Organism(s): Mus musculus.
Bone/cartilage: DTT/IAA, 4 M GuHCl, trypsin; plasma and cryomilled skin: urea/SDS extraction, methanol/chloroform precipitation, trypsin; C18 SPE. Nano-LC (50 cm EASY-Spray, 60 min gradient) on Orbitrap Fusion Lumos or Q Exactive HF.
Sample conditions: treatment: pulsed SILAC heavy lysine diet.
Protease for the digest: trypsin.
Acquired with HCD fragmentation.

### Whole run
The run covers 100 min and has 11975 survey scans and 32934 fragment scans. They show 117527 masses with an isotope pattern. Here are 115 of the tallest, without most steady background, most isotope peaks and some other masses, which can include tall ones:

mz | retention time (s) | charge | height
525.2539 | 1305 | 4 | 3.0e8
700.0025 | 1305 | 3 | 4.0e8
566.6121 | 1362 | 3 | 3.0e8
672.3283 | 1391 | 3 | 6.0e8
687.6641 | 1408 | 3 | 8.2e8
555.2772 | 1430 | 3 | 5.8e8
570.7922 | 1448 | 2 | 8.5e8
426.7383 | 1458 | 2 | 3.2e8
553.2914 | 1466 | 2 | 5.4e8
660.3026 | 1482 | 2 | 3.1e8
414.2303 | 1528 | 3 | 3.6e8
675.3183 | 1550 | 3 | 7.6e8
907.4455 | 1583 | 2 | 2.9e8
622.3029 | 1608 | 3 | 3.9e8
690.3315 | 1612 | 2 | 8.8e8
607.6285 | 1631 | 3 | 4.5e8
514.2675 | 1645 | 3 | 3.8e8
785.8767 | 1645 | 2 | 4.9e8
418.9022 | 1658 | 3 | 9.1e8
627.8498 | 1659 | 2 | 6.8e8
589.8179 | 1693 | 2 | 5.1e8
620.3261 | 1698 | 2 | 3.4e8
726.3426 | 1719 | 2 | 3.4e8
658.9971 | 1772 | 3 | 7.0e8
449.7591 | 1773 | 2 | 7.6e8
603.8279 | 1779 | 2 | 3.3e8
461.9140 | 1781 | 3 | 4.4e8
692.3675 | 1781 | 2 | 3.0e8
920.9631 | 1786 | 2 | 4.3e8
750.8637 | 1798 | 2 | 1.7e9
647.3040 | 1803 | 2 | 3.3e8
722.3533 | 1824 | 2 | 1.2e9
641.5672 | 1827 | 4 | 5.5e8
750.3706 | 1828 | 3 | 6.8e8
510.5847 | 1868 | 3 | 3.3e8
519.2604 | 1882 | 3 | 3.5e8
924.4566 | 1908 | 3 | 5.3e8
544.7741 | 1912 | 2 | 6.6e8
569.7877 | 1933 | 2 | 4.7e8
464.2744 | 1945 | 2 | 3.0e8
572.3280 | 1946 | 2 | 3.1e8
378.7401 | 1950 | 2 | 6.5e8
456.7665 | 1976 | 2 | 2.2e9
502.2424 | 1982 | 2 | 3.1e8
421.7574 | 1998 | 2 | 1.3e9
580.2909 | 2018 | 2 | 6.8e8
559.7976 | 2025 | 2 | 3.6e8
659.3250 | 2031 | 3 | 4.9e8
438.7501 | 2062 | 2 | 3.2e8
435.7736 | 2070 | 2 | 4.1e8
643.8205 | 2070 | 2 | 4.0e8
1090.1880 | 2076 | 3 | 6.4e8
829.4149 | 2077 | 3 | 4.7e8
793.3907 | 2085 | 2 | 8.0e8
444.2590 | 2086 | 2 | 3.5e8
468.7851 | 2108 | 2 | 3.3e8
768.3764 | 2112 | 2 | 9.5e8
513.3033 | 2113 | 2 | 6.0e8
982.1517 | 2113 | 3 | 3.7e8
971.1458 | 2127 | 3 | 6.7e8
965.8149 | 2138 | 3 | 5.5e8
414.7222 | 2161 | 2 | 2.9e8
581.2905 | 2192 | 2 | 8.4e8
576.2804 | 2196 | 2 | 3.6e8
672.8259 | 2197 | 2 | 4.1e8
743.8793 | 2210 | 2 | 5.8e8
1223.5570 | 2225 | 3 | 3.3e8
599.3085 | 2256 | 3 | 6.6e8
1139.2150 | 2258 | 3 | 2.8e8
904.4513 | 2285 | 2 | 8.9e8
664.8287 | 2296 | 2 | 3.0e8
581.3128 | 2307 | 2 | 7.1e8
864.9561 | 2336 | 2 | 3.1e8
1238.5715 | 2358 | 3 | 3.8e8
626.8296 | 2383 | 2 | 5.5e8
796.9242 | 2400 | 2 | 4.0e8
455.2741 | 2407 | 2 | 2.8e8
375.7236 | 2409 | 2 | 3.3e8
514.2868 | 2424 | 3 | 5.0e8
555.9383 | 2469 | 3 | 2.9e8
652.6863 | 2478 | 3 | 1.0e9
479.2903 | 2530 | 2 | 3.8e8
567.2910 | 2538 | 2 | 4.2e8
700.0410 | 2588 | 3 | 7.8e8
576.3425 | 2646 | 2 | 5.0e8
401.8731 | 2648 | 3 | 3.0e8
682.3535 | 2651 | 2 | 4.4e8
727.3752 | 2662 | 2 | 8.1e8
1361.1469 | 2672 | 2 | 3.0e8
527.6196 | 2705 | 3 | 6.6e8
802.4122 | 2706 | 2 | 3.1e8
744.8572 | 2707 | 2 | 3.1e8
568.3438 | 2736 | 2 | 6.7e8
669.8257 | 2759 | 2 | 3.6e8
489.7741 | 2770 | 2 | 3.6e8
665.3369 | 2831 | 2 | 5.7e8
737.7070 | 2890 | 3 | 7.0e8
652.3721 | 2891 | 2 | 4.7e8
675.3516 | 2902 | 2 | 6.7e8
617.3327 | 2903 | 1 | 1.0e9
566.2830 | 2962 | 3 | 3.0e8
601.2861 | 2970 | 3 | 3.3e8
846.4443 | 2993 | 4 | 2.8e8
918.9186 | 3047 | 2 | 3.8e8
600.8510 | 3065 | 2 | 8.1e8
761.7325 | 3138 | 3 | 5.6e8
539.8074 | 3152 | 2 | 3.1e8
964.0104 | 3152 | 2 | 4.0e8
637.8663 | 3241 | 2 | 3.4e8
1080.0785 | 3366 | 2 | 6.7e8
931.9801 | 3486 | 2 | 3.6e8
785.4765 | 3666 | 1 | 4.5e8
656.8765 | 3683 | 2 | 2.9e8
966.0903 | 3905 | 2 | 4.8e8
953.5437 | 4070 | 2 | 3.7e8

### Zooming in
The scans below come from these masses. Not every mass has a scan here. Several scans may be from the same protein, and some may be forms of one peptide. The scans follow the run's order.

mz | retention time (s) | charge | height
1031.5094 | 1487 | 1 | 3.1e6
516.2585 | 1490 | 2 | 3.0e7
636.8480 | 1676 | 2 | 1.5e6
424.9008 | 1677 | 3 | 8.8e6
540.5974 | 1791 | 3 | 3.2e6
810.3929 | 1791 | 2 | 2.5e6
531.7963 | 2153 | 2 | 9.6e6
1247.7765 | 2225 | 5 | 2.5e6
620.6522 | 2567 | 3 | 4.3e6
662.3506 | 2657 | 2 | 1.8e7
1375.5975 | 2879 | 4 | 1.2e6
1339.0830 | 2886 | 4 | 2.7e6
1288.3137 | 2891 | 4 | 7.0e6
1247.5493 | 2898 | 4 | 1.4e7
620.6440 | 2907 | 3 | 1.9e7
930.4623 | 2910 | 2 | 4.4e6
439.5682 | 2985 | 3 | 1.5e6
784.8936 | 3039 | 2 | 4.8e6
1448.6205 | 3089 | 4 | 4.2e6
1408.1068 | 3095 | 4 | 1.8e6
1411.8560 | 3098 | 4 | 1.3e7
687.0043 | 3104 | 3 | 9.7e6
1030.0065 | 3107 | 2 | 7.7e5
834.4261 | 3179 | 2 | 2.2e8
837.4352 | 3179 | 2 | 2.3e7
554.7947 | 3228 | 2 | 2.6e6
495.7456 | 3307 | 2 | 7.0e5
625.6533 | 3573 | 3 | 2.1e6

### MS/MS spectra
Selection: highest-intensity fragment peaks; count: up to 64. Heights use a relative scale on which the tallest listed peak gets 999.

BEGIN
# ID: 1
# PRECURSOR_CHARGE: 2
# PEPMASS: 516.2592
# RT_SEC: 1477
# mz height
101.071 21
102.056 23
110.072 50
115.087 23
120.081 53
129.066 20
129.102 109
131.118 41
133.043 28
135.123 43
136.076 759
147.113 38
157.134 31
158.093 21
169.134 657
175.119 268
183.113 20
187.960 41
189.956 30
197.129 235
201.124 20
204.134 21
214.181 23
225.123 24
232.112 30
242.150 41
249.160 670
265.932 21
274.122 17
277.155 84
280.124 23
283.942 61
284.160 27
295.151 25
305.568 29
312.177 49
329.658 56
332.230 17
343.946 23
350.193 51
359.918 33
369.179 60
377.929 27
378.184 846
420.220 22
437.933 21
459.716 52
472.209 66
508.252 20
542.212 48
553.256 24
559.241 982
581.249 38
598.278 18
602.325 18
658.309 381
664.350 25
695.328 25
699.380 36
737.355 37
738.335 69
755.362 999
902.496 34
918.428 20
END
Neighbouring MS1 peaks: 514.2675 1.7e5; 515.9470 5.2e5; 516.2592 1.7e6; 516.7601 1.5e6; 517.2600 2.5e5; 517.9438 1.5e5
Annotated peaks: Imm-H (110.072) | Imm-C(cam) (133.043) | Imm-Y (136.076) | y_1-NH3 (158.093) | int(PV-CO) (169.134) | y_1 (175.119) | int(PV) (197.129) | a_2 (249.160) | b_2 (277.155) | y_4^2 (280.124) | int(PVS) (284.160) | y_2-NH3 (295.151) | y_2 (312.177) | y_5^2 (329.658) | y_6-H2O^2 (369.179) | y_6^2 (378.184) | y_7^2 (459.716) | y_3 (472.209) | y_4-NH3 (542.212) | y_4 (559.241) | int(PVSC[+57.0215]H) (581.249) | y_5 (658.309) | y_6-H2O (737.355) | y_6-NH3 (738.335) | y_6 (755.362) | y_7 (918.428)
Rank 1: LYPVSC[+57.0215]HR, almost certain, 99%
From: Lactadherin (Mfge8, P21956)

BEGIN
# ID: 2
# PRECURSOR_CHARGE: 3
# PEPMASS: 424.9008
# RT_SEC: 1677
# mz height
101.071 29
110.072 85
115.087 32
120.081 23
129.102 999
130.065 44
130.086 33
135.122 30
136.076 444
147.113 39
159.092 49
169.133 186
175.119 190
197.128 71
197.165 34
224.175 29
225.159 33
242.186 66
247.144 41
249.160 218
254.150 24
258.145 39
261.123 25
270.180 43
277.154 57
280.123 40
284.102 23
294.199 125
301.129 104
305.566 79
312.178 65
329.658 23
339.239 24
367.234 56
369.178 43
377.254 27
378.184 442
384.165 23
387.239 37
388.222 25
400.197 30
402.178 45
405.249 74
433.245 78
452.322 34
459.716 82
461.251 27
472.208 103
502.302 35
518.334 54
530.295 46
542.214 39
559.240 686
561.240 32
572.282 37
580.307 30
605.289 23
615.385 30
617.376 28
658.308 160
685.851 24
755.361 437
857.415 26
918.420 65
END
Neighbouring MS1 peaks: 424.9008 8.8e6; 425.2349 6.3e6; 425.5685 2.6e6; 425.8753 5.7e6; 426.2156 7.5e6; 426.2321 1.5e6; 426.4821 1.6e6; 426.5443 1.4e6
Relative to scan 1, this peptide measures about 241.18 Da heavier. Shared peaks include that scan's y_4, y_4^2, y_5, y_5^2, y_6, y_6^2, y_7 and y_7^2. Moved by the same mass: that scan's b_2 to 518.334 (b_4 here).
Annotated peaks: Imm-H (110.072) | Imm-Y (136.076) | b_3-H2O^2 (169.133) | y_1 (175.119) | int(PV) (197.128) | b_2-H2O (224.175) | b_2-NH3 (225.159) | b_2 (242.186) | int(LY-CO) (249.160) | int(YP) (261.123) | int(LY) (277.154) | y_4^2 (280.123) | y_2 (312.178) | y_5^2 (329.658) | y_6-H2O^2 (369.178) | y_6^2 (378.184) | int(KLY) (405.249) | y_7^2 (459.716) | y_3 (472.208) | int(KLYP) (502.302) | b_4 (518.334) | y_4-NH3 (542.214) | y_4 (559.240) | y_9^2 (580.307) | b_5 (615.385) | y_5 (658.308) | y_6 (755.361) | y_7 (918.420)
Rank 1: IKLYPVSC[+57.0215]HR, almost certain, 99%
From: Lactadherin (Mfge8, P21956)

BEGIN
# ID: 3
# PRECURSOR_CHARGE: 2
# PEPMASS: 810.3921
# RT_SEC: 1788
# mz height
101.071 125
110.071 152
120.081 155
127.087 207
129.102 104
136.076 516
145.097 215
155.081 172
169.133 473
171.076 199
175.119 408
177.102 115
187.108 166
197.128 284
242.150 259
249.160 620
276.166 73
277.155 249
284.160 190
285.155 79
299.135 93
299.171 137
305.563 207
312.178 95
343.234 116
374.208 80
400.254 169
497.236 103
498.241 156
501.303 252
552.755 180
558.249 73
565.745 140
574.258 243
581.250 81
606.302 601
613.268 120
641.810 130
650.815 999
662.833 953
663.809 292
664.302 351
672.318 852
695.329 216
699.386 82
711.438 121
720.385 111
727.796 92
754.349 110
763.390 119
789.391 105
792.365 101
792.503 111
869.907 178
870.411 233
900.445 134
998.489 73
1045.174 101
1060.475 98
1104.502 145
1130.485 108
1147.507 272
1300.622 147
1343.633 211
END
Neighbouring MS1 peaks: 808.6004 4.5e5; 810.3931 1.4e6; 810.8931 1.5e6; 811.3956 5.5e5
Against scan 1, the neutral mass is about 588.27 Da heavier. Shared peaks include that scan's b_2 and y_1. Shifted by that mass, divided by the ion's charge: scan 1's y_2 to 900.445 (y_7 here), y_3 to 1060.475 (y_8 here), y_4 to 1147.507 (y_9 here), y_4^2 to 574.258 (y_9^2 here), y_6 to 1343.633 (y_11 here).
Annotated peaks: Imm-H (110.071) | Imm-Y (136.076) | y_1 (175.119) | a_2 (249.160) | b_2 (277.155) | int(PVS) (284.160) | b_3 (374.208) | y_9-NH3^2 (565.745) | y_9^2 (574.258) | int(PVSC[+57.0215]H) (581.250) | y_5 (606.302) | y_11-NH3^2 (663.809) | y_11^2 (672.318) | y_6 (763.390) | y_7 (900.445) | y_8 (1060.475) | y_9-NH3 (1130.485) | y_9 (1147.507) | y_11 (1343.633)
Rank 1: LYPVSC[+57.0215]HR[+0.9840]GC[+57.0215]TLR, highly likely, 90%
From: Lactadherin (Mfge8, P21956)

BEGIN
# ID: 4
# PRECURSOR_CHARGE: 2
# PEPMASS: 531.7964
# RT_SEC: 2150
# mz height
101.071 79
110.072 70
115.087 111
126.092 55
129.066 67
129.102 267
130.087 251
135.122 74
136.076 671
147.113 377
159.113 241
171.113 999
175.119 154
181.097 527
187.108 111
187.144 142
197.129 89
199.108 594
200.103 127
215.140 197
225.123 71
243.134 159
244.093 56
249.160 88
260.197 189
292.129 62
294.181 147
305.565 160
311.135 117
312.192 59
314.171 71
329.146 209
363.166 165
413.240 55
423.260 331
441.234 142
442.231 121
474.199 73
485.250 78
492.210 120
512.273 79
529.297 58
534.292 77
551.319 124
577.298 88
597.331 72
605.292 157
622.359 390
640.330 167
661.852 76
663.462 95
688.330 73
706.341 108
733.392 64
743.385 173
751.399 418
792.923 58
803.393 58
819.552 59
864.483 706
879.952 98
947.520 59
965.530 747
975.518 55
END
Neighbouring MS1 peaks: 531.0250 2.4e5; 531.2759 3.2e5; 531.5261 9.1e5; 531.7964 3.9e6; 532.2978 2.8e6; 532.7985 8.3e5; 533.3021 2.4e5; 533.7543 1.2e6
Annotated peaks: Imm-Q (101.071) | y_1-H2O (129.102) | y_1-NH3 (130.087) | Imm-Y (136.076) | y_1 (147.113) | a_2 (171.113) | b_2-H2O (181.097) | int(TL-CO) (187.144) | int(TL-H2O) (197.129) | b_2 (199.108) | int(AQ) (200.103) | int(TL) (215.140) | int(LE-H2O) (225.123) | int(LE) (243.134) | y_2 (260.197) | int(QY) (292.129) | b_3-H2O (294.181) | int(EAQ-H2O) (311.135) | b_3 (312.192) | int(LEA) (314.171) | int(EAQ) (329.146) | int(AQY) (363.166) | a_4 (413.240) | y_3 (423.260) | b_4 (441.234) | int(LEAQ) (442.231) | int(EAQY) (492.210) | b_5 (512.273) | y_4-NH3 (534.292) | y_4 (551.319) | y_5 (622.359) | b_6 (640.330) | y_6-H2O (733.392) | y_6 (751.399) | b_7 (803.393) | y_7 (864.483) | y_8-H2O (947.520) | y_8 (965.530)
Rank 1: PTLEAQYIK, almost certain, 99%
From: Lactadherin (Mfge8, P21956)

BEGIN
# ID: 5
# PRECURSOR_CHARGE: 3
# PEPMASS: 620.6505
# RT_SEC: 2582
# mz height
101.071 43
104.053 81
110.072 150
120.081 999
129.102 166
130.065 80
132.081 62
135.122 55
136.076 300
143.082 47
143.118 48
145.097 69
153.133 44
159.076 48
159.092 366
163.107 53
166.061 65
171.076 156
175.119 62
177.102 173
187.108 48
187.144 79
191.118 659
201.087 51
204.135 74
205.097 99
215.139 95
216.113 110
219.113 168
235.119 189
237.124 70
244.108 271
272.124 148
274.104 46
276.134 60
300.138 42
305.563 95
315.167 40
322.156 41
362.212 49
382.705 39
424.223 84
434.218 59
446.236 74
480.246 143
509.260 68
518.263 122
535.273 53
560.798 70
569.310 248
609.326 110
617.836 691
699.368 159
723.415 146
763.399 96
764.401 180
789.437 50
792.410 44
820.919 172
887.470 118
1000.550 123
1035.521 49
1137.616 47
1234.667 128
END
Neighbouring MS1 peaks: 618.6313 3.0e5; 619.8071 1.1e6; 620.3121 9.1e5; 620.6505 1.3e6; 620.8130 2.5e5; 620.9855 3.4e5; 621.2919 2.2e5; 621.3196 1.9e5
Annotated peaks: Imm-Q (101.071) | Imm-H (110.072) | Imm-F (120.081) | y_1-H2O (129.102) | Imm-Y (136.076) | Imm-W (159.092) | int(FG-CO) (177.102) | y_2-NH3 (187.108) | a_2 (191.118) | y_2 (204.135) | int(FG) (205.097) | int(GW-CO) (216.113) | b_2 (219.113) | int(PH) (235.119) | int(GW) (244.108) | b_3 (276.134) | y_3-NH3 (315.167) | y_4 (446.236) | y_10-NH3^2 (560.798) | y_10^2 (569.310) | y_11-NH3^2 (609.326) | y_11^2 (617.836) | y_12^2 (699.368) | y_13^2 (792.410) | y_14^2 (820.919) | y_8 (887.470) | y_9 (1000.550) | y_10 (1137.616) | y_11 (1234.667)
Rank 1: AFGWYPHLGRLDNQGK picked at isotope +1, almost certain, 99%
From: Lactadherin (Mfge8, P21956)

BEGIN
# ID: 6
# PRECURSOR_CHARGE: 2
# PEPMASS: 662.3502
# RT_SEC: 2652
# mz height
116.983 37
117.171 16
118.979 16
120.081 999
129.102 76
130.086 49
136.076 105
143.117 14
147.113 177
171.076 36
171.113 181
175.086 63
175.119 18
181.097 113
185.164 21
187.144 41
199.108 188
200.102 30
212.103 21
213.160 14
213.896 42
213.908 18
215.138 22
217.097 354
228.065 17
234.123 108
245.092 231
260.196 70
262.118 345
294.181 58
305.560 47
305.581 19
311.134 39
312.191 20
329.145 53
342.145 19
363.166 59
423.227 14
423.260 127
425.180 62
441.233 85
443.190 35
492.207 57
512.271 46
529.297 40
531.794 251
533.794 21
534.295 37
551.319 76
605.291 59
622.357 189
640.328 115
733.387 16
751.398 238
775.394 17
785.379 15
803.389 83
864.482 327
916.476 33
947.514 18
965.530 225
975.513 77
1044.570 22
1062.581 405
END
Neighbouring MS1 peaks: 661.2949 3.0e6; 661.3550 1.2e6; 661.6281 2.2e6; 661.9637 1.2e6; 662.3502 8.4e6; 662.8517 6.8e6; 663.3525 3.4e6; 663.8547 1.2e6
Relative to scan 4, this peptide measures about 261.11 Da heavier. The peaks in common include that scan's y_1, y_2, y_3, y_4, y_5, y_6, y_7 and y_8.
Annotated peaks: Imm-F (120.081) | y_1-H2O (129.102) | y_1-NH3 (130.086) | Imm-Y (136.076) | y_1 (147.113) | int(PT-CO) (171.113) | int(PT-H2O) (181.097) | int(TL-CO) (187.144) | int(PT) (199.108) | int(AQ) (200.102) | int(NP) (212.103) | int(TL) (215.138) | a_2 (234.123) | b_2-NH3 (245.092) | y_2 (260.196) | b_2 (262.118) | int(PTL-H2O) (294.181) | int(EAQ-H2O) (311.134) | int(PTL) (312.191) | int(EAQ) (329.145) | b_3-NH3 (342.145) | int(AQY) (363.166) | y_3 (423.260) | int(PTLE) (441.233) | b_4-NH3 (443.190) | int(EAQY) (492.207) | int(PTLEA) (512.271) | y_9^2 (531.794) | y_4-NH3 (534.295) | y_4 (551.319) | y_5 (622.357) | int(PTLEAQ) (640.328) | y_6-H2O (733.387) | y_6 (751.398) | y_7 (864.482) | y_8-H2O (947.514) | y_8 (965.530) | y_9-H2O (1044.570) | y_9 (1062.581)
Rank 1: FNPTLEAQYIK, almost certain, 99%
From: Lactadherin (Mfge8, P21956)

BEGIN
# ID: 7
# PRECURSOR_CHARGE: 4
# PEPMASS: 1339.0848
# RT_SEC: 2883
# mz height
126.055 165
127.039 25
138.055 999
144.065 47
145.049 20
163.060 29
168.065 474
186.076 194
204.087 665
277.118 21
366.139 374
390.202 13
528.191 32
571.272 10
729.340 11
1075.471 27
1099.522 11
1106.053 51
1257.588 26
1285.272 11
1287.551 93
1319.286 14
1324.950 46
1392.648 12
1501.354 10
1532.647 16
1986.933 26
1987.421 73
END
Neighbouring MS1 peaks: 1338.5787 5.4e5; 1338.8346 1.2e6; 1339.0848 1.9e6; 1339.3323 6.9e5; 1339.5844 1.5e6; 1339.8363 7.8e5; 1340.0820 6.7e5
Annotated peaks: oxonium HexNAc fragment (138.055) | oxonium HexNAc fragment (144.065) | oxonium HexNAc-2H2O (168.065) | oxonium HexNAc-H2O (186.076) | oxonium HexNAc (204.087) | b_2 (277.118) | oxonium HexHexNAc (366.139) | b_3 (390.202) | oxonium Hex2HexNAc (528.191) | y_5 (571.272) | y_7 (729.340) | y_10 (1075.471) | b_9 (1099.522) | y_12 (1287.551) | Y1^3 (1324.950) | Y2^3 (1392.648) | b_13 (1532.647) | Y1^2 (1986.933) | Y1^2 M+1 (1987.421)
Rank 1: FELLGC[+57.0215]ELHGC[+57.0215]SEPLGLKN[+1581.5551]NTIPDSQMSASSSYK picked at isotope +2, highly likely, 90%
From: Lactadherin (Mfge8, P21956)

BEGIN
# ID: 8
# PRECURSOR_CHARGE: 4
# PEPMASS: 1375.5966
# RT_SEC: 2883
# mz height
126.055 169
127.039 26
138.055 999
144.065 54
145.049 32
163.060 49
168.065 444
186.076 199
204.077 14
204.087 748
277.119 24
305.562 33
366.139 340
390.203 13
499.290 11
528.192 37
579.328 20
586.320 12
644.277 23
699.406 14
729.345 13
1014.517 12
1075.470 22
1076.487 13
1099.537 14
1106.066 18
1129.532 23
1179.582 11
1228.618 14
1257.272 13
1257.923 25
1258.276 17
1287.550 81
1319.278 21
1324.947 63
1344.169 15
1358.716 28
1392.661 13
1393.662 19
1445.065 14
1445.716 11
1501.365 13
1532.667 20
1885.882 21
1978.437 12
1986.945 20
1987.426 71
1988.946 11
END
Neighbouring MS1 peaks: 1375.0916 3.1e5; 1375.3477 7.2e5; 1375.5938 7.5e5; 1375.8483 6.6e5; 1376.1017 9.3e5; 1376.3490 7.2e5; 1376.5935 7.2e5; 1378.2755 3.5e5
Annotated peaks: oxonium HexNAc fragment (138.055) | oxonium HexNAc fragment (144.065) | oxonium HexNAc-2H2O (168.065) | oxonium HexNAc-H2O (186.076) | oxonium HexNAc (204.087) | b_2 (277.119) | oxonium HexHexNAc (366.139) | b_3 (390.203) | oxonium Hex2HexNAc (528.192) | y_12^2 (644.277) | y_7 (729.345) | y_10 (1075.470) | b_9 (1099.537) | Y0^3 (1257.272) | y_12 (1287.550) | Y1^3 (1324.947) | Y2^3 (1392.661) | b_13 (1532.667) | Y1^2 (1986.945)
Rank 1: FELLGC[+57.0215]ELHGC[+57.0215]SEPLGLKNNTIPDSQMSASSSYK with an N-glycan of about 1728 Da, composition not settled, taking the precursor as the M+2 isotope peak, highly likely, 90%
From: Lactadherin (Mfge8, P21956)

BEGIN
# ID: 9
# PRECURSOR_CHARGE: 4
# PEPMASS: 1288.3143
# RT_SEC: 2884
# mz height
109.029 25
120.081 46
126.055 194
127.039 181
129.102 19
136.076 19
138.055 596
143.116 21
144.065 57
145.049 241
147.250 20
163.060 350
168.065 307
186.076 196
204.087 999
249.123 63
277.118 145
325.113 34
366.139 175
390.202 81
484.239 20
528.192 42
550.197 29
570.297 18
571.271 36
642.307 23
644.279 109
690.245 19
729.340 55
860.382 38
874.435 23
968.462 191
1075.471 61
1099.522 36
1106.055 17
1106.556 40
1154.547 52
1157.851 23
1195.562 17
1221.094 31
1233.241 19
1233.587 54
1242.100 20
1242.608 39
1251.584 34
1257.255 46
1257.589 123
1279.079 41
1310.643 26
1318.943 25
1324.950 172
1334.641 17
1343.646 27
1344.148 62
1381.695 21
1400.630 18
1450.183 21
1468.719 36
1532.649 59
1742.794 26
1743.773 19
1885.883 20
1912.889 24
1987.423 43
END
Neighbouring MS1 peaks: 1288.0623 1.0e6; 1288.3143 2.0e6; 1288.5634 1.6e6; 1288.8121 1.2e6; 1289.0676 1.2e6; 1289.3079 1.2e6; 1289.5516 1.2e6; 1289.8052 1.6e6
Annotated peaks: Imm-F (120.081) | y_1-H2O (129.102) | Imm-Y (136.076) | oxonium HexNAc fragment (138.055) | oxonium HexNAc fragment (144.065) | oxonium HexNAc-2H2O (168.065) | oxonium HexNAc-H2O (186.076) | oxonium HexNAc (204.087) | a_2 (249.123) | b_2 (277.118) | oxonium HexHexNAc (366.139) | b_3 (390.202) | y_4 (484.239) | oxonium Hex2HexNAc (528.192) | y_5 (571.271) | y_6 (642.307) | y_12^2 (644.279) | y_7 (729.340) | y_8 (860.382) | y_10 (1075.471) | b_9 (1099.522) | b_22-NH3^2 (1233.587) | b_22^2 (1242.100) | b_22^2 M+1 (1242.608) | Y0^3 (1257.255) | Y0^3 M+1 (1257.589) | Y1^3 (1324.950) | y_13 (1400.630) | b_13 (1532.649) | b_15 (1742.794) | b_17 (1912.889)
Rank 1: FELLGC[+57.0215]ELHGC[+57.0215]SEPLGLKN[+1378.4757]NTIPDSQMSASSSYK picked at isotope +2, highly likely, 90%
From: Lactadherin (Mfge8, P21956)

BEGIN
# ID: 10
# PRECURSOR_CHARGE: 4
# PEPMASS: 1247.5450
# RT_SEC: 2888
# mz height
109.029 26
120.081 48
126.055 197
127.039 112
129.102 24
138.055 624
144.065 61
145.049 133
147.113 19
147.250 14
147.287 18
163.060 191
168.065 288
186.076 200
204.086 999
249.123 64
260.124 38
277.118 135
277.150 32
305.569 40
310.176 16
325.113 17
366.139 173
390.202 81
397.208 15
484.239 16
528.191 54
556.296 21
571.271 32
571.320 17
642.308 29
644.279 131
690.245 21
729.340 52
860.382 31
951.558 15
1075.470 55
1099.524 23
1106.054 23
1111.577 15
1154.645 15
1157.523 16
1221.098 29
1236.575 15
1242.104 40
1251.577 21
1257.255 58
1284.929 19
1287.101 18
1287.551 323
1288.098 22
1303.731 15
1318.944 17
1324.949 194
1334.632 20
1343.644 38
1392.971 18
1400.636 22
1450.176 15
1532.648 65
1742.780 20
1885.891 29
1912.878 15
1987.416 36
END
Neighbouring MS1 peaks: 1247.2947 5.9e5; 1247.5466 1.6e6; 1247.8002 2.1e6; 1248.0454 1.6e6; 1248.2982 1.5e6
Annotated peaks: Imm-F (120.081) | y_1-H2O (129.102) | oxonium HexNAc fragment (138.055) | oxonium HexNAc fragment (144.065) | y_1 (147.113) | oxonium HexNAc-2H2O (168.065) | oxonium HexNAc-H2O (186.076) | oxonium HexNAc (204.086) | a_2 (249.123) | b_2 (277.118) | y_2 (310.176) | oxonium HexHexNAc (366.139) | b_3 (390.202) | y_3 (397.208) | y_4 (484.239) | oxonium Hex2HexNAc (528.191) | y_5 (571.271) | y_6 (642.308) | y_12^2 (644.279) | y_7 (729.340) | y_8 (860.382) | y_10 (1075.470) | b_9 (1099.524) | b_22^2 (1242.104) | Y0^3 (1257.255) | y_12 (1287.551) | Y1^3 (1324.949) | y_13 (1400.636) | b_13 (1532.648) | b_15 (1742.780) | b_17 (1912.878)
Rank 1: FELLGC[+57.0215]ELHGC[+57.0215]SEPLGLKN[+1216.4229]NTIPDSQMSASSSYK picked at isotope +1, highly likely, 90%
From: Lactadherin (Mfge8, P21956)

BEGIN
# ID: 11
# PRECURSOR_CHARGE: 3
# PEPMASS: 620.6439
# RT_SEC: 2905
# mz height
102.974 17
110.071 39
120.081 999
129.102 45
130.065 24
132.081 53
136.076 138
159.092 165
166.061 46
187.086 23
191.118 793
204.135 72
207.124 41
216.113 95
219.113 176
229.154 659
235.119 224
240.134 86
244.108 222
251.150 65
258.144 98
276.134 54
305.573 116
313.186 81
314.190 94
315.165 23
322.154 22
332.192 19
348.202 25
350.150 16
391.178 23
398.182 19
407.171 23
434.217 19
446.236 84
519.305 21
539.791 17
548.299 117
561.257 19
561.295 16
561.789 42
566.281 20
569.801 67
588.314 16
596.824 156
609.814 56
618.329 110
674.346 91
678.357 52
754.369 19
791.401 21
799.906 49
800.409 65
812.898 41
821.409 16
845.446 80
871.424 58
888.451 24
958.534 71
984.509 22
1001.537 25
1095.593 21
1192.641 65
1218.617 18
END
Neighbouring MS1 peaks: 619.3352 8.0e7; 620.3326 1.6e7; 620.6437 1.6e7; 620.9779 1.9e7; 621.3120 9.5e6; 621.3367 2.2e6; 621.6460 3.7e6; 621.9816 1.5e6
Annotated peaks: Imm-H (110.071) | Imm-F (120.081) | y_1-H2O (129.102) | Imm-Y (136.076) | Imm-W (159.092) | a_2 (191.118) | y_2 (204.135) | int(PH-CO) (207.124) | int(GW-CO) (216.113) | b_2 (219.113) | int(PH) (235.119) | int(GW) (244.108) | int(HL) (251.150) | b_3 (276.134) | y_3-NH3 (315.165) | int(WY-CO) (322.154) | y_3 (332.192) | int(PHL) (348.202) | int(WY) (350.150) | int(FGW) (391.178) | int(YPH) (398.182) | int(GWY) (407.171) | y_4 (446.236) | y_5 (561.257) | y_10^2 (569.801) | y_11-NH3^2 (609.814) | y_11^2 (618.329) | y_6 (674.346) | y_14-NH3^2 (812.898) | y_14^2 (821.409) | y_8-NH3 (871.424) | y_8 (888.451) | y_9-NH3 (984.509) | y_9 (1001.537) | y_11-NH3 (1218.617)
Rank 1: AFGWYPHLGR[+0.9840]LDNQGK, highly likely, 90%
From: Lactadherin (Mfge8, P21956)

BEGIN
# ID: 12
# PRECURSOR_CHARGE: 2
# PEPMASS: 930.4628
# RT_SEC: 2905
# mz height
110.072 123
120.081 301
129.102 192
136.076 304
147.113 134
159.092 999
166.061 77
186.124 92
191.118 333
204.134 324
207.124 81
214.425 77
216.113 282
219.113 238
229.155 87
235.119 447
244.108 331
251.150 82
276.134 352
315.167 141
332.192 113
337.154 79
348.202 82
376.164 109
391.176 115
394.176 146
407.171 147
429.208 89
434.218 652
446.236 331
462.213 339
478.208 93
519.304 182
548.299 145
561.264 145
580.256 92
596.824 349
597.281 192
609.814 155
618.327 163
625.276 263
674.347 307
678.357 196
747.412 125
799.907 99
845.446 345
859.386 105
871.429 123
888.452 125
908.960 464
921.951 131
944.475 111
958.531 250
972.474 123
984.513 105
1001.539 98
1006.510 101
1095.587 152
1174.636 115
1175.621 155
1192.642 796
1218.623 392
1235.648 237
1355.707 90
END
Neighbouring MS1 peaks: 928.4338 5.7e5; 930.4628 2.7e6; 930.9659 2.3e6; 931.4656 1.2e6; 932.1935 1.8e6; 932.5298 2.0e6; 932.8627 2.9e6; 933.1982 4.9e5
The same neutral mass as scan 11, at another charge and at about the same time. Shared peaks include that scan's y_2, y_3, y_4, y_5, y_6, y_8, y_9 and y_11^2.
Annotated peaks: Imm-H (110.072) | Imm-F (120.081) | y_1-H2O (129.102) | Imm-Y (136.076) | y_1 (147.113) | Imm-W (159.092) | y_2-H2O (186.124) | a_2 (191.118) | y_2 (204.134) | int(PH-CO) (207.124) | int(GW-CO) (216.113) | b_2 (219.113) | int(PH) (235.119) | int(GW) (244.108) | int(HL) (251.150) | b_3 (276.134) | y_3-NH3 (315.167) | y_3 (332.192) | int(PHL) (348.202) | int(FGW) (391.176) | int(GWY) (407.171) | y_4-NH3 (429.208) | a_4 (434.218) | y_4 (446.236) | b_4 (462.213) | y_5 (561.264) | a_5 (597.281) | y_11-NH3^2 (609.814) | y_11^2 (618.327) | b_5 (625.276) | y_6 (674.347) | b_7 (859.386) | y_8-NH3 (871.429) | y_8 (888.452) | prec-NH3^2 (921.951) | a_8 (944.475) | b_8 (972.474) | y_9-NH3 (984.513) | y_9 (1001.539) | y_11-NH3 (1218.623) | y_11 (1235.648)
Rank 1: AFGWYPHLGR[+0.9840]LDNQGK, highly likely, 90%
From: Lactadherin (Mfge8, P21956)

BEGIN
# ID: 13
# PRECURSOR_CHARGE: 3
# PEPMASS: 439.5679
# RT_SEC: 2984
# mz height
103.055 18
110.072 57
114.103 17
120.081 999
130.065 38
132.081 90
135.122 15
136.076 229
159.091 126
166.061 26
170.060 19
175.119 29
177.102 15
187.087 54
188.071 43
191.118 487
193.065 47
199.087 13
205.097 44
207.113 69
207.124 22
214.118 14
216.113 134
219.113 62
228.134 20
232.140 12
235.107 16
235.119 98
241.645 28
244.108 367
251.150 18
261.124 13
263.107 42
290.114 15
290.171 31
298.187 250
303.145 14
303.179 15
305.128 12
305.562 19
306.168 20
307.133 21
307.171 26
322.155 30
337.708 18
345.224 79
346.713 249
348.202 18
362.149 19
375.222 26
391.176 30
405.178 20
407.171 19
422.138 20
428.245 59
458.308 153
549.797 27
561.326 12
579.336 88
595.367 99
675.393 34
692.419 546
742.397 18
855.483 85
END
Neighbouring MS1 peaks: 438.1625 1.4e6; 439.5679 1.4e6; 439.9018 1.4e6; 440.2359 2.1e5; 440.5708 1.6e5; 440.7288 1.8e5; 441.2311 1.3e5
Compared with scan 11, the neutral mass is about 543.23 Da lighter. Shared peaks include that scan's b_2. Moved by the same mass, divided by the ion's charge: scan 11's y_8 to 345.224 (y_3 here), y_9 to 458.308 (y_4 here), y_10^2 to 298.187 (y_5^2 here), y_11^2 to 346.713 (y_6^2 here), y_14^2 to 549.797 (y_9^2 here).
Annotated peaks: Imm-H (110.072) | Imm-F (120.081) | Imm-Y (136.076) | Imm-W (159.091) | int(FG-CO) (177.102) | a_2 (191.118) | int(FG) (205.097) | int(PH-CO) (207.124) | int(GW-CO) (216.113) | b_2 (219.113) | int(PH) (235.119) | int(GW) (244.108) | int(HL) (251.150) | int(YP) (261.124) | y_5^2 (298.187) | y_3 (345.224) | y_6^2 (346.713) | int(PHL) (348.202) | int(FGW) (391.176) | int(GWY) (407.171) | y_7^2 (428.245) | y_4 (458.308) | y_9^2 (549.797) | int(PHLGR) (561.326) | y_5 (595.367) | y_6-NH3 (675.393) | y_6 (692.419) | y_7 (855.483)
Rank 1: AFGWYPHLGRL, almost certain, 99%
From: Lactadherin (Mfge8, P21956)

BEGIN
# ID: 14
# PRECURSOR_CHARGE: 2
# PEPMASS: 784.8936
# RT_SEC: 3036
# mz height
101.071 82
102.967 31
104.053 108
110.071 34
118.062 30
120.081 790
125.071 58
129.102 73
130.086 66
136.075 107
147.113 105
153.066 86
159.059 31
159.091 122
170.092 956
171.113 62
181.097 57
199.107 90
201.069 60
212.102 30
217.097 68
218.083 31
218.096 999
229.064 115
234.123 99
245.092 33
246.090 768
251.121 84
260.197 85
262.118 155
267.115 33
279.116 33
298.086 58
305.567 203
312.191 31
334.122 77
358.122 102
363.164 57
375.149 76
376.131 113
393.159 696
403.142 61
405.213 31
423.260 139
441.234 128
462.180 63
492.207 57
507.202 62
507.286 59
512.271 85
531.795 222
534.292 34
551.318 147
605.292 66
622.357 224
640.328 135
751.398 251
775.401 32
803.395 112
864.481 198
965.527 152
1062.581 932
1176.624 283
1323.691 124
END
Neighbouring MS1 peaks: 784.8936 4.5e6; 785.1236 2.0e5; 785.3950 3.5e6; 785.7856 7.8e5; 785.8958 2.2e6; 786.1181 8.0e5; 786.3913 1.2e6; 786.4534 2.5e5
Relative to scan 6, this peptide measures about 245.09 Da heavier. Recurring here: that scan's y_3, y_4, y_5, y_6, y_7, y_8, y_9 and y_9^2. Moved by the same mass: scan 6's b_2 to 507.202 (b_4 here).
Annotated peaks: Imm-Q (101.071) | Imm-M (104.053) | Imm-F (120.081) | y_1-H2O (129.102) | y_1-NH3 (130.086) | Imm-Y (136.075) | y_1 (147.113) | int(PT-CO) (171.113) | int(PT-H2O) (181.097) | int(PT) (199.107) | int(NP) (212.102) | a_2 (218.096) | b_2-NH3 (229.064) | int(FN-CO) (234.123) | b_2 (246.090) | int(MF-CO) (251.121) | y_2 (260.197) | int(FN) (262.118) | int(MF) (279.116) | int(PTL) (312.191) | int(AQY) (363.164) | b_3-H2O (375.149) | b_3-NH3 (376.131) | b_3 (393.159) | int(QYI) (405.213) | y_3 (423.260) | int(PTLE) (441.234) | int(EAQY) (492.207) | b_4 (507.202) | int(PTLEA) (512.271) | y_9^2 (531.795) | y_4-NH3 (534.292) | y_4 (551.318) | y_5 (622.357) | int(PTLEAQ) (640.328) | y_6 (751.398) | y_7 (864.481) | y_8 (965.527) | y_9 (1062.581) | y_10 (1176.624) | y_11 (1323.691)
Rank 1: NMFNPTLEAQYIK, almost certain, 99%
From: Lactadherin (Mfge8, P21956)

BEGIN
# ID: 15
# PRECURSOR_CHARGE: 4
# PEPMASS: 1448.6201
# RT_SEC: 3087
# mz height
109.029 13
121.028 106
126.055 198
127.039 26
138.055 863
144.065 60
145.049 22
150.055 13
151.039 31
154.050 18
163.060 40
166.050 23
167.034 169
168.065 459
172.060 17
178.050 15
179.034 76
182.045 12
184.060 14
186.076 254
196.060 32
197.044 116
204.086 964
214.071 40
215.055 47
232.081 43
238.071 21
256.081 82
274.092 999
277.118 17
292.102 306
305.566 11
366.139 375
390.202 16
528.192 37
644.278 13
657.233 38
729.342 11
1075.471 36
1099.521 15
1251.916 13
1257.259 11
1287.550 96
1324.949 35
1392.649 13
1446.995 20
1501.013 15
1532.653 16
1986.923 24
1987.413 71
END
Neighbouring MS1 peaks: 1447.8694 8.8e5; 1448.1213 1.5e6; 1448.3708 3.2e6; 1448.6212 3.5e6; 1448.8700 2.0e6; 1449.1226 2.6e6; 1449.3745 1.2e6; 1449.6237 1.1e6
Annotated peaks: oxonium HexNAc fragment (138.055) | oxonium HexNAc fragment (144.065) | oxonium HexNAc-2H2O (168.065) | oxonium HexNAc-H2O (186.076) | oxonium HexNAc (204.086) | b_2 (277.118) | oxonium HexHexNAc (366.139) | b_3 (390.202) | oxonium Hex2HexNAc (528.192) | y_12^2 (644.278) | y_7 (729.342) | y_10 (1075.471) | b_9 (1099.521) | Y0^3 (1257.259) | y_12 (1287.550) | Y1^3 (1324.949) | Y2^3 (1392.649) | b_13 (1532.653) | Y1^2 (1986.923) | Y1^2 M+1 (1987.413)
Rank 1: FELLGC[+57.0215]ELHGC[+57.0215]SEPLGLKNNTIPDSQMSASSSYK with an N-glycan of about 2020 Da, composition not settled, taking the precursor as the M+2 isotope peak, highly likely, 90%
From: Lactadherin (Mfge8, P21956)

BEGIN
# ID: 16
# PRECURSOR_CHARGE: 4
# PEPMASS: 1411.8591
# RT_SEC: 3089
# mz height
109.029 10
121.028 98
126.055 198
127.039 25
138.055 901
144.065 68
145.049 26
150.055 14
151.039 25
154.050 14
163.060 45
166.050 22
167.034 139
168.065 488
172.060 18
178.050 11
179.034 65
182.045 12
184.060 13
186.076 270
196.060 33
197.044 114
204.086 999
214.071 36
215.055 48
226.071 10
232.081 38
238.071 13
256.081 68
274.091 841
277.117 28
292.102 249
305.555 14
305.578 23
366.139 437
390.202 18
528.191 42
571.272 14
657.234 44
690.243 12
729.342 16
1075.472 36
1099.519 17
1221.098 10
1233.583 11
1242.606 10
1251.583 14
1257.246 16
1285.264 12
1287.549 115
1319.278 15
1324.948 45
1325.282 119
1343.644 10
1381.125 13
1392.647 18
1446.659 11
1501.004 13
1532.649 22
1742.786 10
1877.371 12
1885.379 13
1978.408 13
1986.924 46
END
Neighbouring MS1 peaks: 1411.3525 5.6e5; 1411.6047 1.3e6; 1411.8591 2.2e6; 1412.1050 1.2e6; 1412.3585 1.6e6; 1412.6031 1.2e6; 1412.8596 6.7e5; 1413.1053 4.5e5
Annotated peaks: oxonium HexNAc fragment (138.055) | oxonium HexNAc fragment (144.065) | oxonium HexNAc-2H2O (168.065) | oxonium HexNAc-H2O (186.076) | oxonium HexNAc (204.086) | oxonium NeuAc-H2O (274.091) | b_2 (277.117) | oxonium NeuAc (292.102) | oxonium HexHexNAc (366.139) | b_3 (390.202) | oxonium Hex2HexNAc (528.191) | y_5 (571.272) | oxonium HexHexNAcNeuAc (657.234) | y_7 (729.342) | y_10 (1075.472) | b_9 (1099.519) | b_22-NH3^2 (1233.583) | Y0^3 (1257.246) | y_12 (1287.549) | Y1^3 (1324.948) | Y1^3 M+1 (1325.282) | Y2^3 (1392.647) | b_13 (1532.649) | b_15 (1742.786) | Y0^2 (1885.379) | Y1^2 (1986.924)
Rank 1: FELLGC[+57.0215]ELHGC[+57.0215]SEPLGLKN[+1872.6505]NTIPDSQMSASSSYK picked at isotope +2, highly likely, 90%
From: Lactadherin (Mfge8, P21956)

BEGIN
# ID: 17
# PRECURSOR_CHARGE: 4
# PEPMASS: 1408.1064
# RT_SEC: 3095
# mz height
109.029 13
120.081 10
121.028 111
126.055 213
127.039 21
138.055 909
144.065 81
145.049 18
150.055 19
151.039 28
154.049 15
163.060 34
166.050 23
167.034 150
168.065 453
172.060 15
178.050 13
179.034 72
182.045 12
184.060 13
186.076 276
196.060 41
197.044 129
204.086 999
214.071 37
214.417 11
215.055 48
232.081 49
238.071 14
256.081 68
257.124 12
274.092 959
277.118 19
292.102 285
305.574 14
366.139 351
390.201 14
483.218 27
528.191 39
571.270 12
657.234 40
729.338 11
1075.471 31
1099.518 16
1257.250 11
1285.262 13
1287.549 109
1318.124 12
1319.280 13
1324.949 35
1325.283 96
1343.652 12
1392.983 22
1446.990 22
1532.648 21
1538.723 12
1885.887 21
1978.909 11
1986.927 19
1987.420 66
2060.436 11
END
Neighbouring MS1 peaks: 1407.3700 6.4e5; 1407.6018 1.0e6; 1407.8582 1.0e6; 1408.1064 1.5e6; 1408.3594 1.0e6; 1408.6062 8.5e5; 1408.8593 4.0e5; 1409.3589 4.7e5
Annotated peaks: Imm-F (120.081) | oxonium HexNAc fragment (138.055) | oxonium HexNAc fragment (144.065) | oxonium HexNAc-2H2O (168.065) | oxonium HexNAc-H2O (186.076) | oxonium HexNAc (204.086) | b_2 (277.118) | oxonium HexHexNAc (366.139) | b_3 (390.201) | oxonium Hex2HexNAc (528.191) | y_5 (571.270) | y_7 (729.338) | y_10 (1075.471) | b_9 (1099.518) | Y0^3 (1257.250) | y_12 (1287.549) | Y1^3 (1324.949) | Y1^3 M+1 (1325.283) | b_13 (1532.648) | Y1^2 (1986.927) | Y1^2 M+1 (1987.420)
Rank 1: FELLGC[+57.0215]ELHGC[+57.0215]SEPLGLKNNTIPDSQMSASSSYK, glycosylated (about 1858 Da of glycan, composition uncertain), taking the precursor as the M+2 isotope peak, highly likely, 90%
From: Lactadherin (Mfge8, P21956)

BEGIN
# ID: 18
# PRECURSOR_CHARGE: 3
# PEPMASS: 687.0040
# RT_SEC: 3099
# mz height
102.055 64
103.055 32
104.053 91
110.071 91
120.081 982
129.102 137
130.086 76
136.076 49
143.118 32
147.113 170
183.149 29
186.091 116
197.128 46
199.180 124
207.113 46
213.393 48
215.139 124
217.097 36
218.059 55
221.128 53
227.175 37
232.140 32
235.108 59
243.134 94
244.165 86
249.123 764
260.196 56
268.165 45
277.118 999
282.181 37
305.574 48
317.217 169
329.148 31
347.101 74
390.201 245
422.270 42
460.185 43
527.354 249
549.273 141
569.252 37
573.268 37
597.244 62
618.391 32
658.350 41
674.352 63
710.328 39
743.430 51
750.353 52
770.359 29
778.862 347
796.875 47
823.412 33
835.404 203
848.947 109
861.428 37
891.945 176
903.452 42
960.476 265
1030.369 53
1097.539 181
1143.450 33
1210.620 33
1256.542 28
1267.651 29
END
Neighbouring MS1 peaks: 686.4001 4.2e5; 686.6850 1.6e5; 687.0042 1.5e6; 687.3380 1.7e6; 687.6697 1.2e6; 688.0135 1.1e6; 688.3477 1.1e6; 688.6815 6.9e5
Annotated peaks: Imm-E (102.055) | Imm-H (110.071) | Imm-F (120.081) | y_1-H2O (129.102) | y_1-NH3 (130.086) | y_1 (147.113) | int(LL-CO) (199.180) | int(EL-CO) (215.139) | int(GC[+57.0215]) (218.059) | int(LL) (227.175) | int(EL) (243.134) | a_2 (249.123) | y_2 (260.196) | int(PLG) (268.165) | b_2 (277.118) | y_3 (317.217) | int(GC[+57.0215]E) (347.101) | b_3 (390.201) | int(LGC[+57.0215]E) (460.185) | y_5 (527.354) | y_10^2 (549.273) | y_7 (743.430) | y_13^2 (750.353) | y_14^2 (778.862) | y_15^2 (835.404) | y_16^2 (891.945) | y_8 (903.452) | y_9 (960.476) | y_10 (1097.539) | y_11 (1210.620)
Rank 1: FELLGC[+57.0215]ELHGC[+57.0215]SEPLGLK, almost certain, 99%
From: Lactadherin (Mfge8, P21956)

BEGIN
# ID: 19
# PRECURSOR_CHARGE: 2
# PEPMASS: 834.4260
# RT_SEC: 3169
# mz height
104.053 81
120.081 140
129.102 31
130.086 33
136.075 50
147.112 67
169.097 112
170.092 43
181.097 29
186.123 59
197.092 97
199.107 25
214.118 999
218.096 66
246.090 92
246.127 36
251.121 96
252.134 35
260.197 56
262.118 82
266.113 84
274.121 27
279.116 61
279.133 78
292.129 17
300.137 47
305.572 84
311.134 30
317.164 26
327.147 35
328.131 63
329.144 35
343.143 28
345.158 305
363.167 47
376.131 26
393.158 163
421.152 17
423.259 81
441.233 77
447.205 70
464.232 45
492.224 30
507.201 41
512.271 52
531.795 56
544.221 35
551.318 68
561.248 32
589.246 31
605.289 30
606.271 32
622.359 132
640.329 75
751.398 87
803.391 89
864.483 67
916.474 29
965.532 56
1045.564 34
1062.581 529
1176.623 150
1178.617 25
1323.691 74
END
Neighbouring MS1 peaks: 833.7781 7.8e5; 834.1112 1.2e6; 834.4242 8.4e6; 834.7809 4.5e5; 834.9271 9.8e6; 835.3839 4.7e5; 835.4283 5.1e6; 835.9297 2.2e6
Compared with scan 14, the neutral mass is about 99.06 Da heavier. The peaks in common include scan 14's y_5, y_6, y_7, y_8, y_9, y_9^2, y_10 and y_11. Shifted by that mass: scan 14's b_2 to 345.158 (b_3 here), b_3 to 492.224 (b_4 here), b_4 to 606.271 (b_5 here).
Annotated peaks: Imm-M (104.053) | Imm-F (120.081) | y_1-H2O (129.102) | y_1-NH3 (130.086) | Imm-Y (136.075) | y_1 (147.112) | int(PT-H2O) (181.097) | a_2 (186.123) | b_2-NH3 (197.092) | int(PT) (199.107) | b_2 (214.118) | int(NM-CO) (218.096) | int(NM) (246.090) | int(MF-CO) (251.121) | y_2 (260.197) | int(FN) (262.118) | int(MF) (279.116) | int(QY) (292.129) | int(EAQ-H2O) (311.134) | a_3 (317.164) | b_3-H2O (327.147) | b_3-NH3 (328.131) | int(EAQ) (329.144) | b_3 (345.158) | int(AQY) (363.167) | int(NMF) (393.158) | y_3 (423.259) | int(PTLE) (441.233) | a_4 (464.232) | b_4 (492.224) | int(NMFN) (507.201) | int(PTLEA) (512.271) | y_9^2 (531.795) | y_4 (551.318) | b_5-NH3 (589.246) | b_5 (606.271) | y_5 (622.359) | int(PTLEAQ) (640.329) | y_6 (751.398) | y_7 (864.483) | y_8 (965.532) | y_9-NH3 (1045.564) | y_9 (1062.581) | y_10 (1176.623) | y_11 (1323.691)
Rank 1: VNMFNPTLEAQYIK, almost certain, 99%
From: Lactadherin (Mfge8, P21956)

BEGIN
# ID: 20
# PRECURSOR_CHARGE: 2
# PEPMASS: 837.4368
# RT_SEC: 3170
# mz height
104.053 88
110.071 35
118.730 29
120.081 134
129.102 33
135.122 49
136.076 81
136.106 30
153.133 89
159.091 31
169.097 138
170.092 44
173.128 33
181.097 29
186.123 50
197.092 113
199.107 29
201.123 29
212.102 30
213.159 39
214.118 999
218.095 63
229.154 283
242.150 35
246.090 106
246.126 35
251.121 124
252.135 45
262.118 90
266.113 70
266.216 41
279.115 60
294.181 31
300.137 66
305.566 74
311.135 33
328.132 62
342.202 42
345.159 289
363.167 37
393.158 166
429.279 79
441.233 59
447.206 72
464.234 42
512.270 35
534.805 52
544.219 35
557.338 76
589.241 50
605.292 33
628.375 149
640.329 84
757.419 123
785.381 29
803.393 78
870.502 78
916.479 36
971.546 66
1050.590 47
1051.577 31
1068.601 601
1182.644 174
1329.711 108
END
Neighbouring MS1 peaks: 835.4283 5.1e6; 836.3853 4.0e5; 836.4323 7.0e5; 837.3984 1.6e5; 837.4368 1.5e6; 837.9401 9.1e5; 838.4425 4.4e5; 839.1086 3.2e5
Compared with scan 19, this peptide measures about 6.02 Da heavier. The peaks in common include scan 19's b_2 and b_3. Shifted by that mass: scan 19's y_1 to 153.133, y_2 to 266.216, y_3 to 429.279, y_4 to 557.338, y_5 to 628.375.
Annotated peaks: Imm-M (104.053) | Imm-F (120.081) | y_1-H2O (135.122) | Imm-Y (136.076) | y_1-NH3 (136.106) | y_1 (153.133) | int(PT-H2O) (181.097) | a_2 (186.123) | b_2-NH3 (197.092) | int(PT) (199.107) | int(NP) (212.102) | b_2 (214.118) | int(NM-CO) (218.095) | int(NM) (246.090) | int(MF-CO) (251.121) | int(FN) (262.118) | y_2 (266.216) | int(MF) (279.115) | b_3-NH3 (328.132) | b_3 (345.159) | int(AQY) (363.167) | int(NMF) (393.158) | y_3 (429.279) | int(PTLE) (441.233) | int(PTLEA) (512.270) | y_9^2 (534.805) | y_4 (557.338) | b_5-NH3 (589.241) | y_5 (628.375) | int(PTLEAQ) (640.329) | y_6 (757.419) | y_7 (870.502) | y_8 (971.546) | y_9-H2O (1050.590) | y_9-NH3 (1051.577) | y_9 (1068.601) | y_10 (1182.644) | y_11 (1329.711)
Rank 1: VNMFNPTLEAQYIK[+6.0201], almost certain, 99%
From: Lactadherin (Mfge8, P21956)

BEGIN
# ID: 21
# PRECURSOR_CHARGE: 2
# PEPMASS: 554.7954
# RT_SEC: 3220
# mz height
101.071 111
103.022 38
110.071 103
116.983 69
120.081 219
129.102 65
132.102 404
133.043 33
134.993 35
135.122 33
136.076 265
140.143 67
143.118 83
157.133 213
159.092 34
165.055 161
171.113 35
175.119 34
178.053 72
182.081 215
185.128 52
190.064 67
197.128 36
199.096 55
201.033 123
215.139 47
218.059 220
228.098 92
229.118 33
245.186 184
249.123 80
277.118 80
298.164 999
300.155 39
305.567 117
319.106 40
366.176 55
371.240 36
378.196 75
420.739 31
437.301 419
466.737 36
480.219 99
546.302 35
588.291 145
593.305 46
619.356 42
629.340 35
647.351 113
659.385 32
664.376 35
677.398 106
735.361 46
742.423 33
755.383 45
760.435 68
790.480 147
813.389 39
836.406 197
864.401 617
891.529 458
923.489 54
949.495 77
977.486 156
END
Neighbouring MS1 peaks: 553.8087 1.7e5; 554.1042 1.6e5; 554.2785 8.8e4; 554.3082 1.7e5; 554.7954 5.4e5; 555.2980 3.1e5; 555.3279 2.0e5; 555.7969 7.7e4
Annotated peaks: Imm-F (120.081) | y_1 (132.102) | Imm-C(cam) (133.043) | a_2 (190.064) | b_2 (218.059) | y_2 (245.186) | b_3 (319.106) | int(TLR) (371.240) | int(LRFE) (546.302) | b_5 (588.291) | y_5-H2O (659.385) | y_5 (677.398) | b_6 (735.361) | y_6 (790.480) | a_7 (836.406) | b_7 (864.401) | y_7 (891.529) | a_8 (949.495) | b_8 (977.486)
Rank 1: GC[+57.0215]TLRFELL, almost certain, 99%
From: Lactadherin (Mfge8, P21956)

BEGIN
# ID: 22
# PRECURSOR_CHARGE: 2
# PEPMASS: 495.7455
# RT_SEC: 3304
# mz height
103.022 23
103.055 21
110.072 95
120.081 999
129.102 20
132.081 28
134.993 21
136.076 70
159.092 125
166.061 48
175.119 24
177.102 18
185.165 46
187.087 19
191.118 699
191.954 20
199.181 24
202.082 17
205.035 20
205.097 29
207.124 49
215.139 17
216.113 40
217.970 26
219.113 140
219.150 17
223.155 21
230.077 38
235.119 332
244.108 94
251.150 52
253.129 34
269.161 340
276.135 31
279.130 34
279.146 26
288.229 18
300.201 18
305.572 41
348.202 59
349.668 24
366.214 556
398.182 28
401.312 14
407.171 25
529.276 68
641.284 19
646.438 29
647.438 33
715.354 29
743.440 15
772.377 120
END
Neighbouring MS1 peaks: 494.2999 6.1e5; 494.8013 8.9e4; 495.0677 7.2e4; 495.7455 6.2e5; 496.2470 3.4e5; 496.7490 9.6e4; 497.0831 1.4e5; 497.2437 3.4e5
Compared with scan 13, the neutral mass is about 326.21 Da lighter. Recurring here: that scan's b_2. Moved by the same mass: scan 13's y_5 to 269.161 (y_2 here), y_6 to 366.214 (y_3 here), y_7 to 529.276 (y_4 here).
Annotated peaks: Imm-H (110.072) | Imm-F (120.081) | Imm-Y (136.076) | Imm-W (159.092) | int(FG-CO) (177.102) | a_2 (191.118) | int(FG) (205.097) | int(PH-CO) (207.124) | int(GW-CO) (216.113) | b_2 (219.113) | int(PH) (235.119) | int(GW) (244.108) | y_2-H2O (251.150) | y_2 (269.161) | b_3 (276.135) | y_3-H2O (348.202) | y_3 (366.214) | int(YPH) (398.182) | int(GWY) (407.171) | y_4 (529.276) | y_5 (715.354) | y_6 (772.377)
Rank 1: AFGWYPHL, almost certain, 98%
From: Lactadherin (Mfge8, P21956)

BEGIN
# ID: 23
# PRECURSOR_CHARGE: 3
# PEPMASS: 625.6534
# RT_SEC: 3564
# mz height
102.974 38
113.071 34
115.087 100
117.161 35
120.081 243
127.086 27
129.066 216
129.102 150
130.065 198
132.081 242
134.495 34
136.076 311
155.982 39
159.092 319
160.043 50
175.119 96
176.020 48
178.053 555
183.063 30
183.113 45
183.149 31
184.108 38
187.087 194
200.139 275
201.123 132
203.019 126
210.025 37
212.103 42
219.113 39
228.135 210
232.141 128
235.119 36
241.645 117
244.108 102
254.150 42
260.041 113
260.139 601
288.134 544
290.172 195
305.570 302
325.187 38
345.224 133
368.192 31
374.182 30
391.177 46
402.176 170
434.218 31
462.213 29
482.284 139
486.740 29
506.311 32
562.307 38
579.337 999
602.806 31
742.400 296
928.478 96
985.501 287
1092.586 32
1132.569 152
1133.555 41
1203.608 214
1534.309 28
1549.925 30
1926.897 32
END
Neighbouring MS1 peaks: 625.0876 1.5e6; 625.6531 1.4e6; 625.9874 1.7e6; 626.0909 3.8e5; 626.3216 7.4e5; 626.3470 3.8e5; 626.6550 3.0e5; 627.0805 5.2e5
Annotated peaks: Imm-F (120.081) | Imm-Y (136.076) | Imm-W (159.092) | y_1 (175.119) | int(AF) (219.113) | y_2 (232.141) | int(PH) (235.119) | y_4^2 (241.645) | int(GW) (244.108) | a_2 (260.139) | b_2 (288.134) | y_5^2 (290.172) | y_3 (345.224) | int(FGW) (391.177) | int(AFGW) (462.213) | y_4 (482.284) | y_5-NH3 (562.307) | y_5 (579.337) | y_6 (742.400) | y_7 (928.478) | y_8 (985.501) | y_9 (1132.569) | b_9 (1133.555) | y_10 (1203.608)
Rank 1: TWN[+0.9840]LRAFGWYPHLGR, highly likely, 90%
From: Lactadherin (Mfge8, P21956)

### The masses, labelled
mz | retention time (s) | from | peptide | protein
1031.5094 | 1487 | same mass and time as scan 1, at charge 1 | LYPVSC[+57.0215]HR | Mfge8
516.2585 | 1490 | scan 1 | LYPVSC[+57.0215]HR | Mfge8
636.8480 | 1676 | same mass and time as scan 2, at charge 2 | IKLYPVSC[+57.0215]HR | Mfge8
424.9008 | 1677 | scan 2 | IKLYPVSC[+57.0215]HR | Mfge8
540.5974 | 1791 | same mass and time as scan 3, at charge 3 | LYPVSC[+57.0215]HR[+0.9840]GC[+57.0215]TLR | Mfge8
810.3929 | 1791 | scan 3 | LYPVSC[+57.0215]HR[+0.9840]GC[+57.0215]TLR | Mfge8
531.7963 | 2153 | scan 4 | PTLEAQYIK | Mfge8
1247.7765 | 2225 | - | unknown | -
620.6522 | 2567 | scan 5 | AFGWYPHLGRLDNQGK picked at isotope +1 | Mfge8
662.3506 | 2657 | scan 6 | FNPTLEAQYIK | Mfge8
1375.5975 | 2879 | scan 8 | FELLGC[+57.0215]ELHGC[+57.0215]SEPLGLKNNTIPDSQMSASSSYK, glycosylated (about 1728 Da of glycan, composition uncertain), taking the precursor as the M+2 isotope peak | Mfge8
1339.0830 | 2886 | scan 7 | FELLGC[+57.0215]ELHGC[+57.0215]SEPLGLKN[+1581.5551]NTIPDSQMSASSSYK picked at isotope +2 | Mfge8
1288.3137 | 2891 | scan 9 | FELLGC[+57.0215]ELHGC[+57.0215]SEPLGLKN[+1378.4757]NTIPDSQMSASSSYK picked at isotope +2 | Mfge8
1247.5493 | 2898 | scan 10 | FELLGC[+57.0215]ELHGC[+57.0215]SEPLGLKN[+1216.4229]NTIPDSQMSASSSYK picked at isotope +1 | Mfge8
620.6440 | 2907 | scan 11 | AFGWYPHLGR[+0.9840]LDNQGK | Mfge8
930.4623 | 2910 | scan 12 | AFGWYPHLGR[+0.9840]LDNQGK | Mfge8
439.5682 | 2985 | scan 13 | AFGWYPHLGRL | Mfge8
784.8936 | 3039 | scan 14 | NMFNPTLEAQYIK | Mfge8
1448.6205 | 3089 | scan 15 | FELLGC[+57.0215]ELHGC[+57.0215]SEPLGLKNNTIPDSQMSASSSYK, glycosylated (about 2020 Da of glycan, composition uncertain), taking the precursor as the M+2 isotope peak | Mfge8
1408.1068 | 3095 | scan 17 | FELLGC[+57.0215]ELHGC[+57.0215]SEPLGLKNNTIPDSQMSASSSYK carrying about 1858 Da of N-glycan of unsettled composition, taking the precursor as the M+2 isotope peak | Mfge8
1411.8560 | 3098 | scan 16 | FELLGC[+57.0215]ELHGC[+57.0215]SEPLGLKN[+1872.6505]NTIPDSQMSASSSYK picked at isotope +2 | Mfge8
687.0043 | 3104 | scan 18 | FELLGC[+57.0215]ELHGC[+57.0215]SEPLGLK | Mfge8
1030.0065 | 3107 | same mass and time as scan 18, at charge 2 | FELLGC[+57.0215]ELHGC[+57.0215]SEPLGLK | Mfge8
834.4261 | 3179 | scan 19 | VNMFNPTLEAQYIK | Mfge8
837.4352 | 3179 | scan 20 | VNMFNPTLEAQYIK[+6.0201] | Mfge8
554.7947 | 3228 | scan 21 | GC[+57.0215]TLRFELL | Mfge8
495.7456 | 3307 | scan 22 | AFGWYPHL | Mfge8
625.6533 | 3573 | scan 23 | TWN[+0.9840]LRAFGWYPHLGR | Mfge8

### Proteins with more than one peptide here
- Scans 1, 2, 3, 4, 5, 6, 7, 8, 9, 10, 11, 12, 13, 14, 15, 16, 17, 18, 19, 20, 21, 22 and 23: 14 peptides of Lactadherin (Mfge8, P21956). These scans cover residues 271-352 of its 463 residues.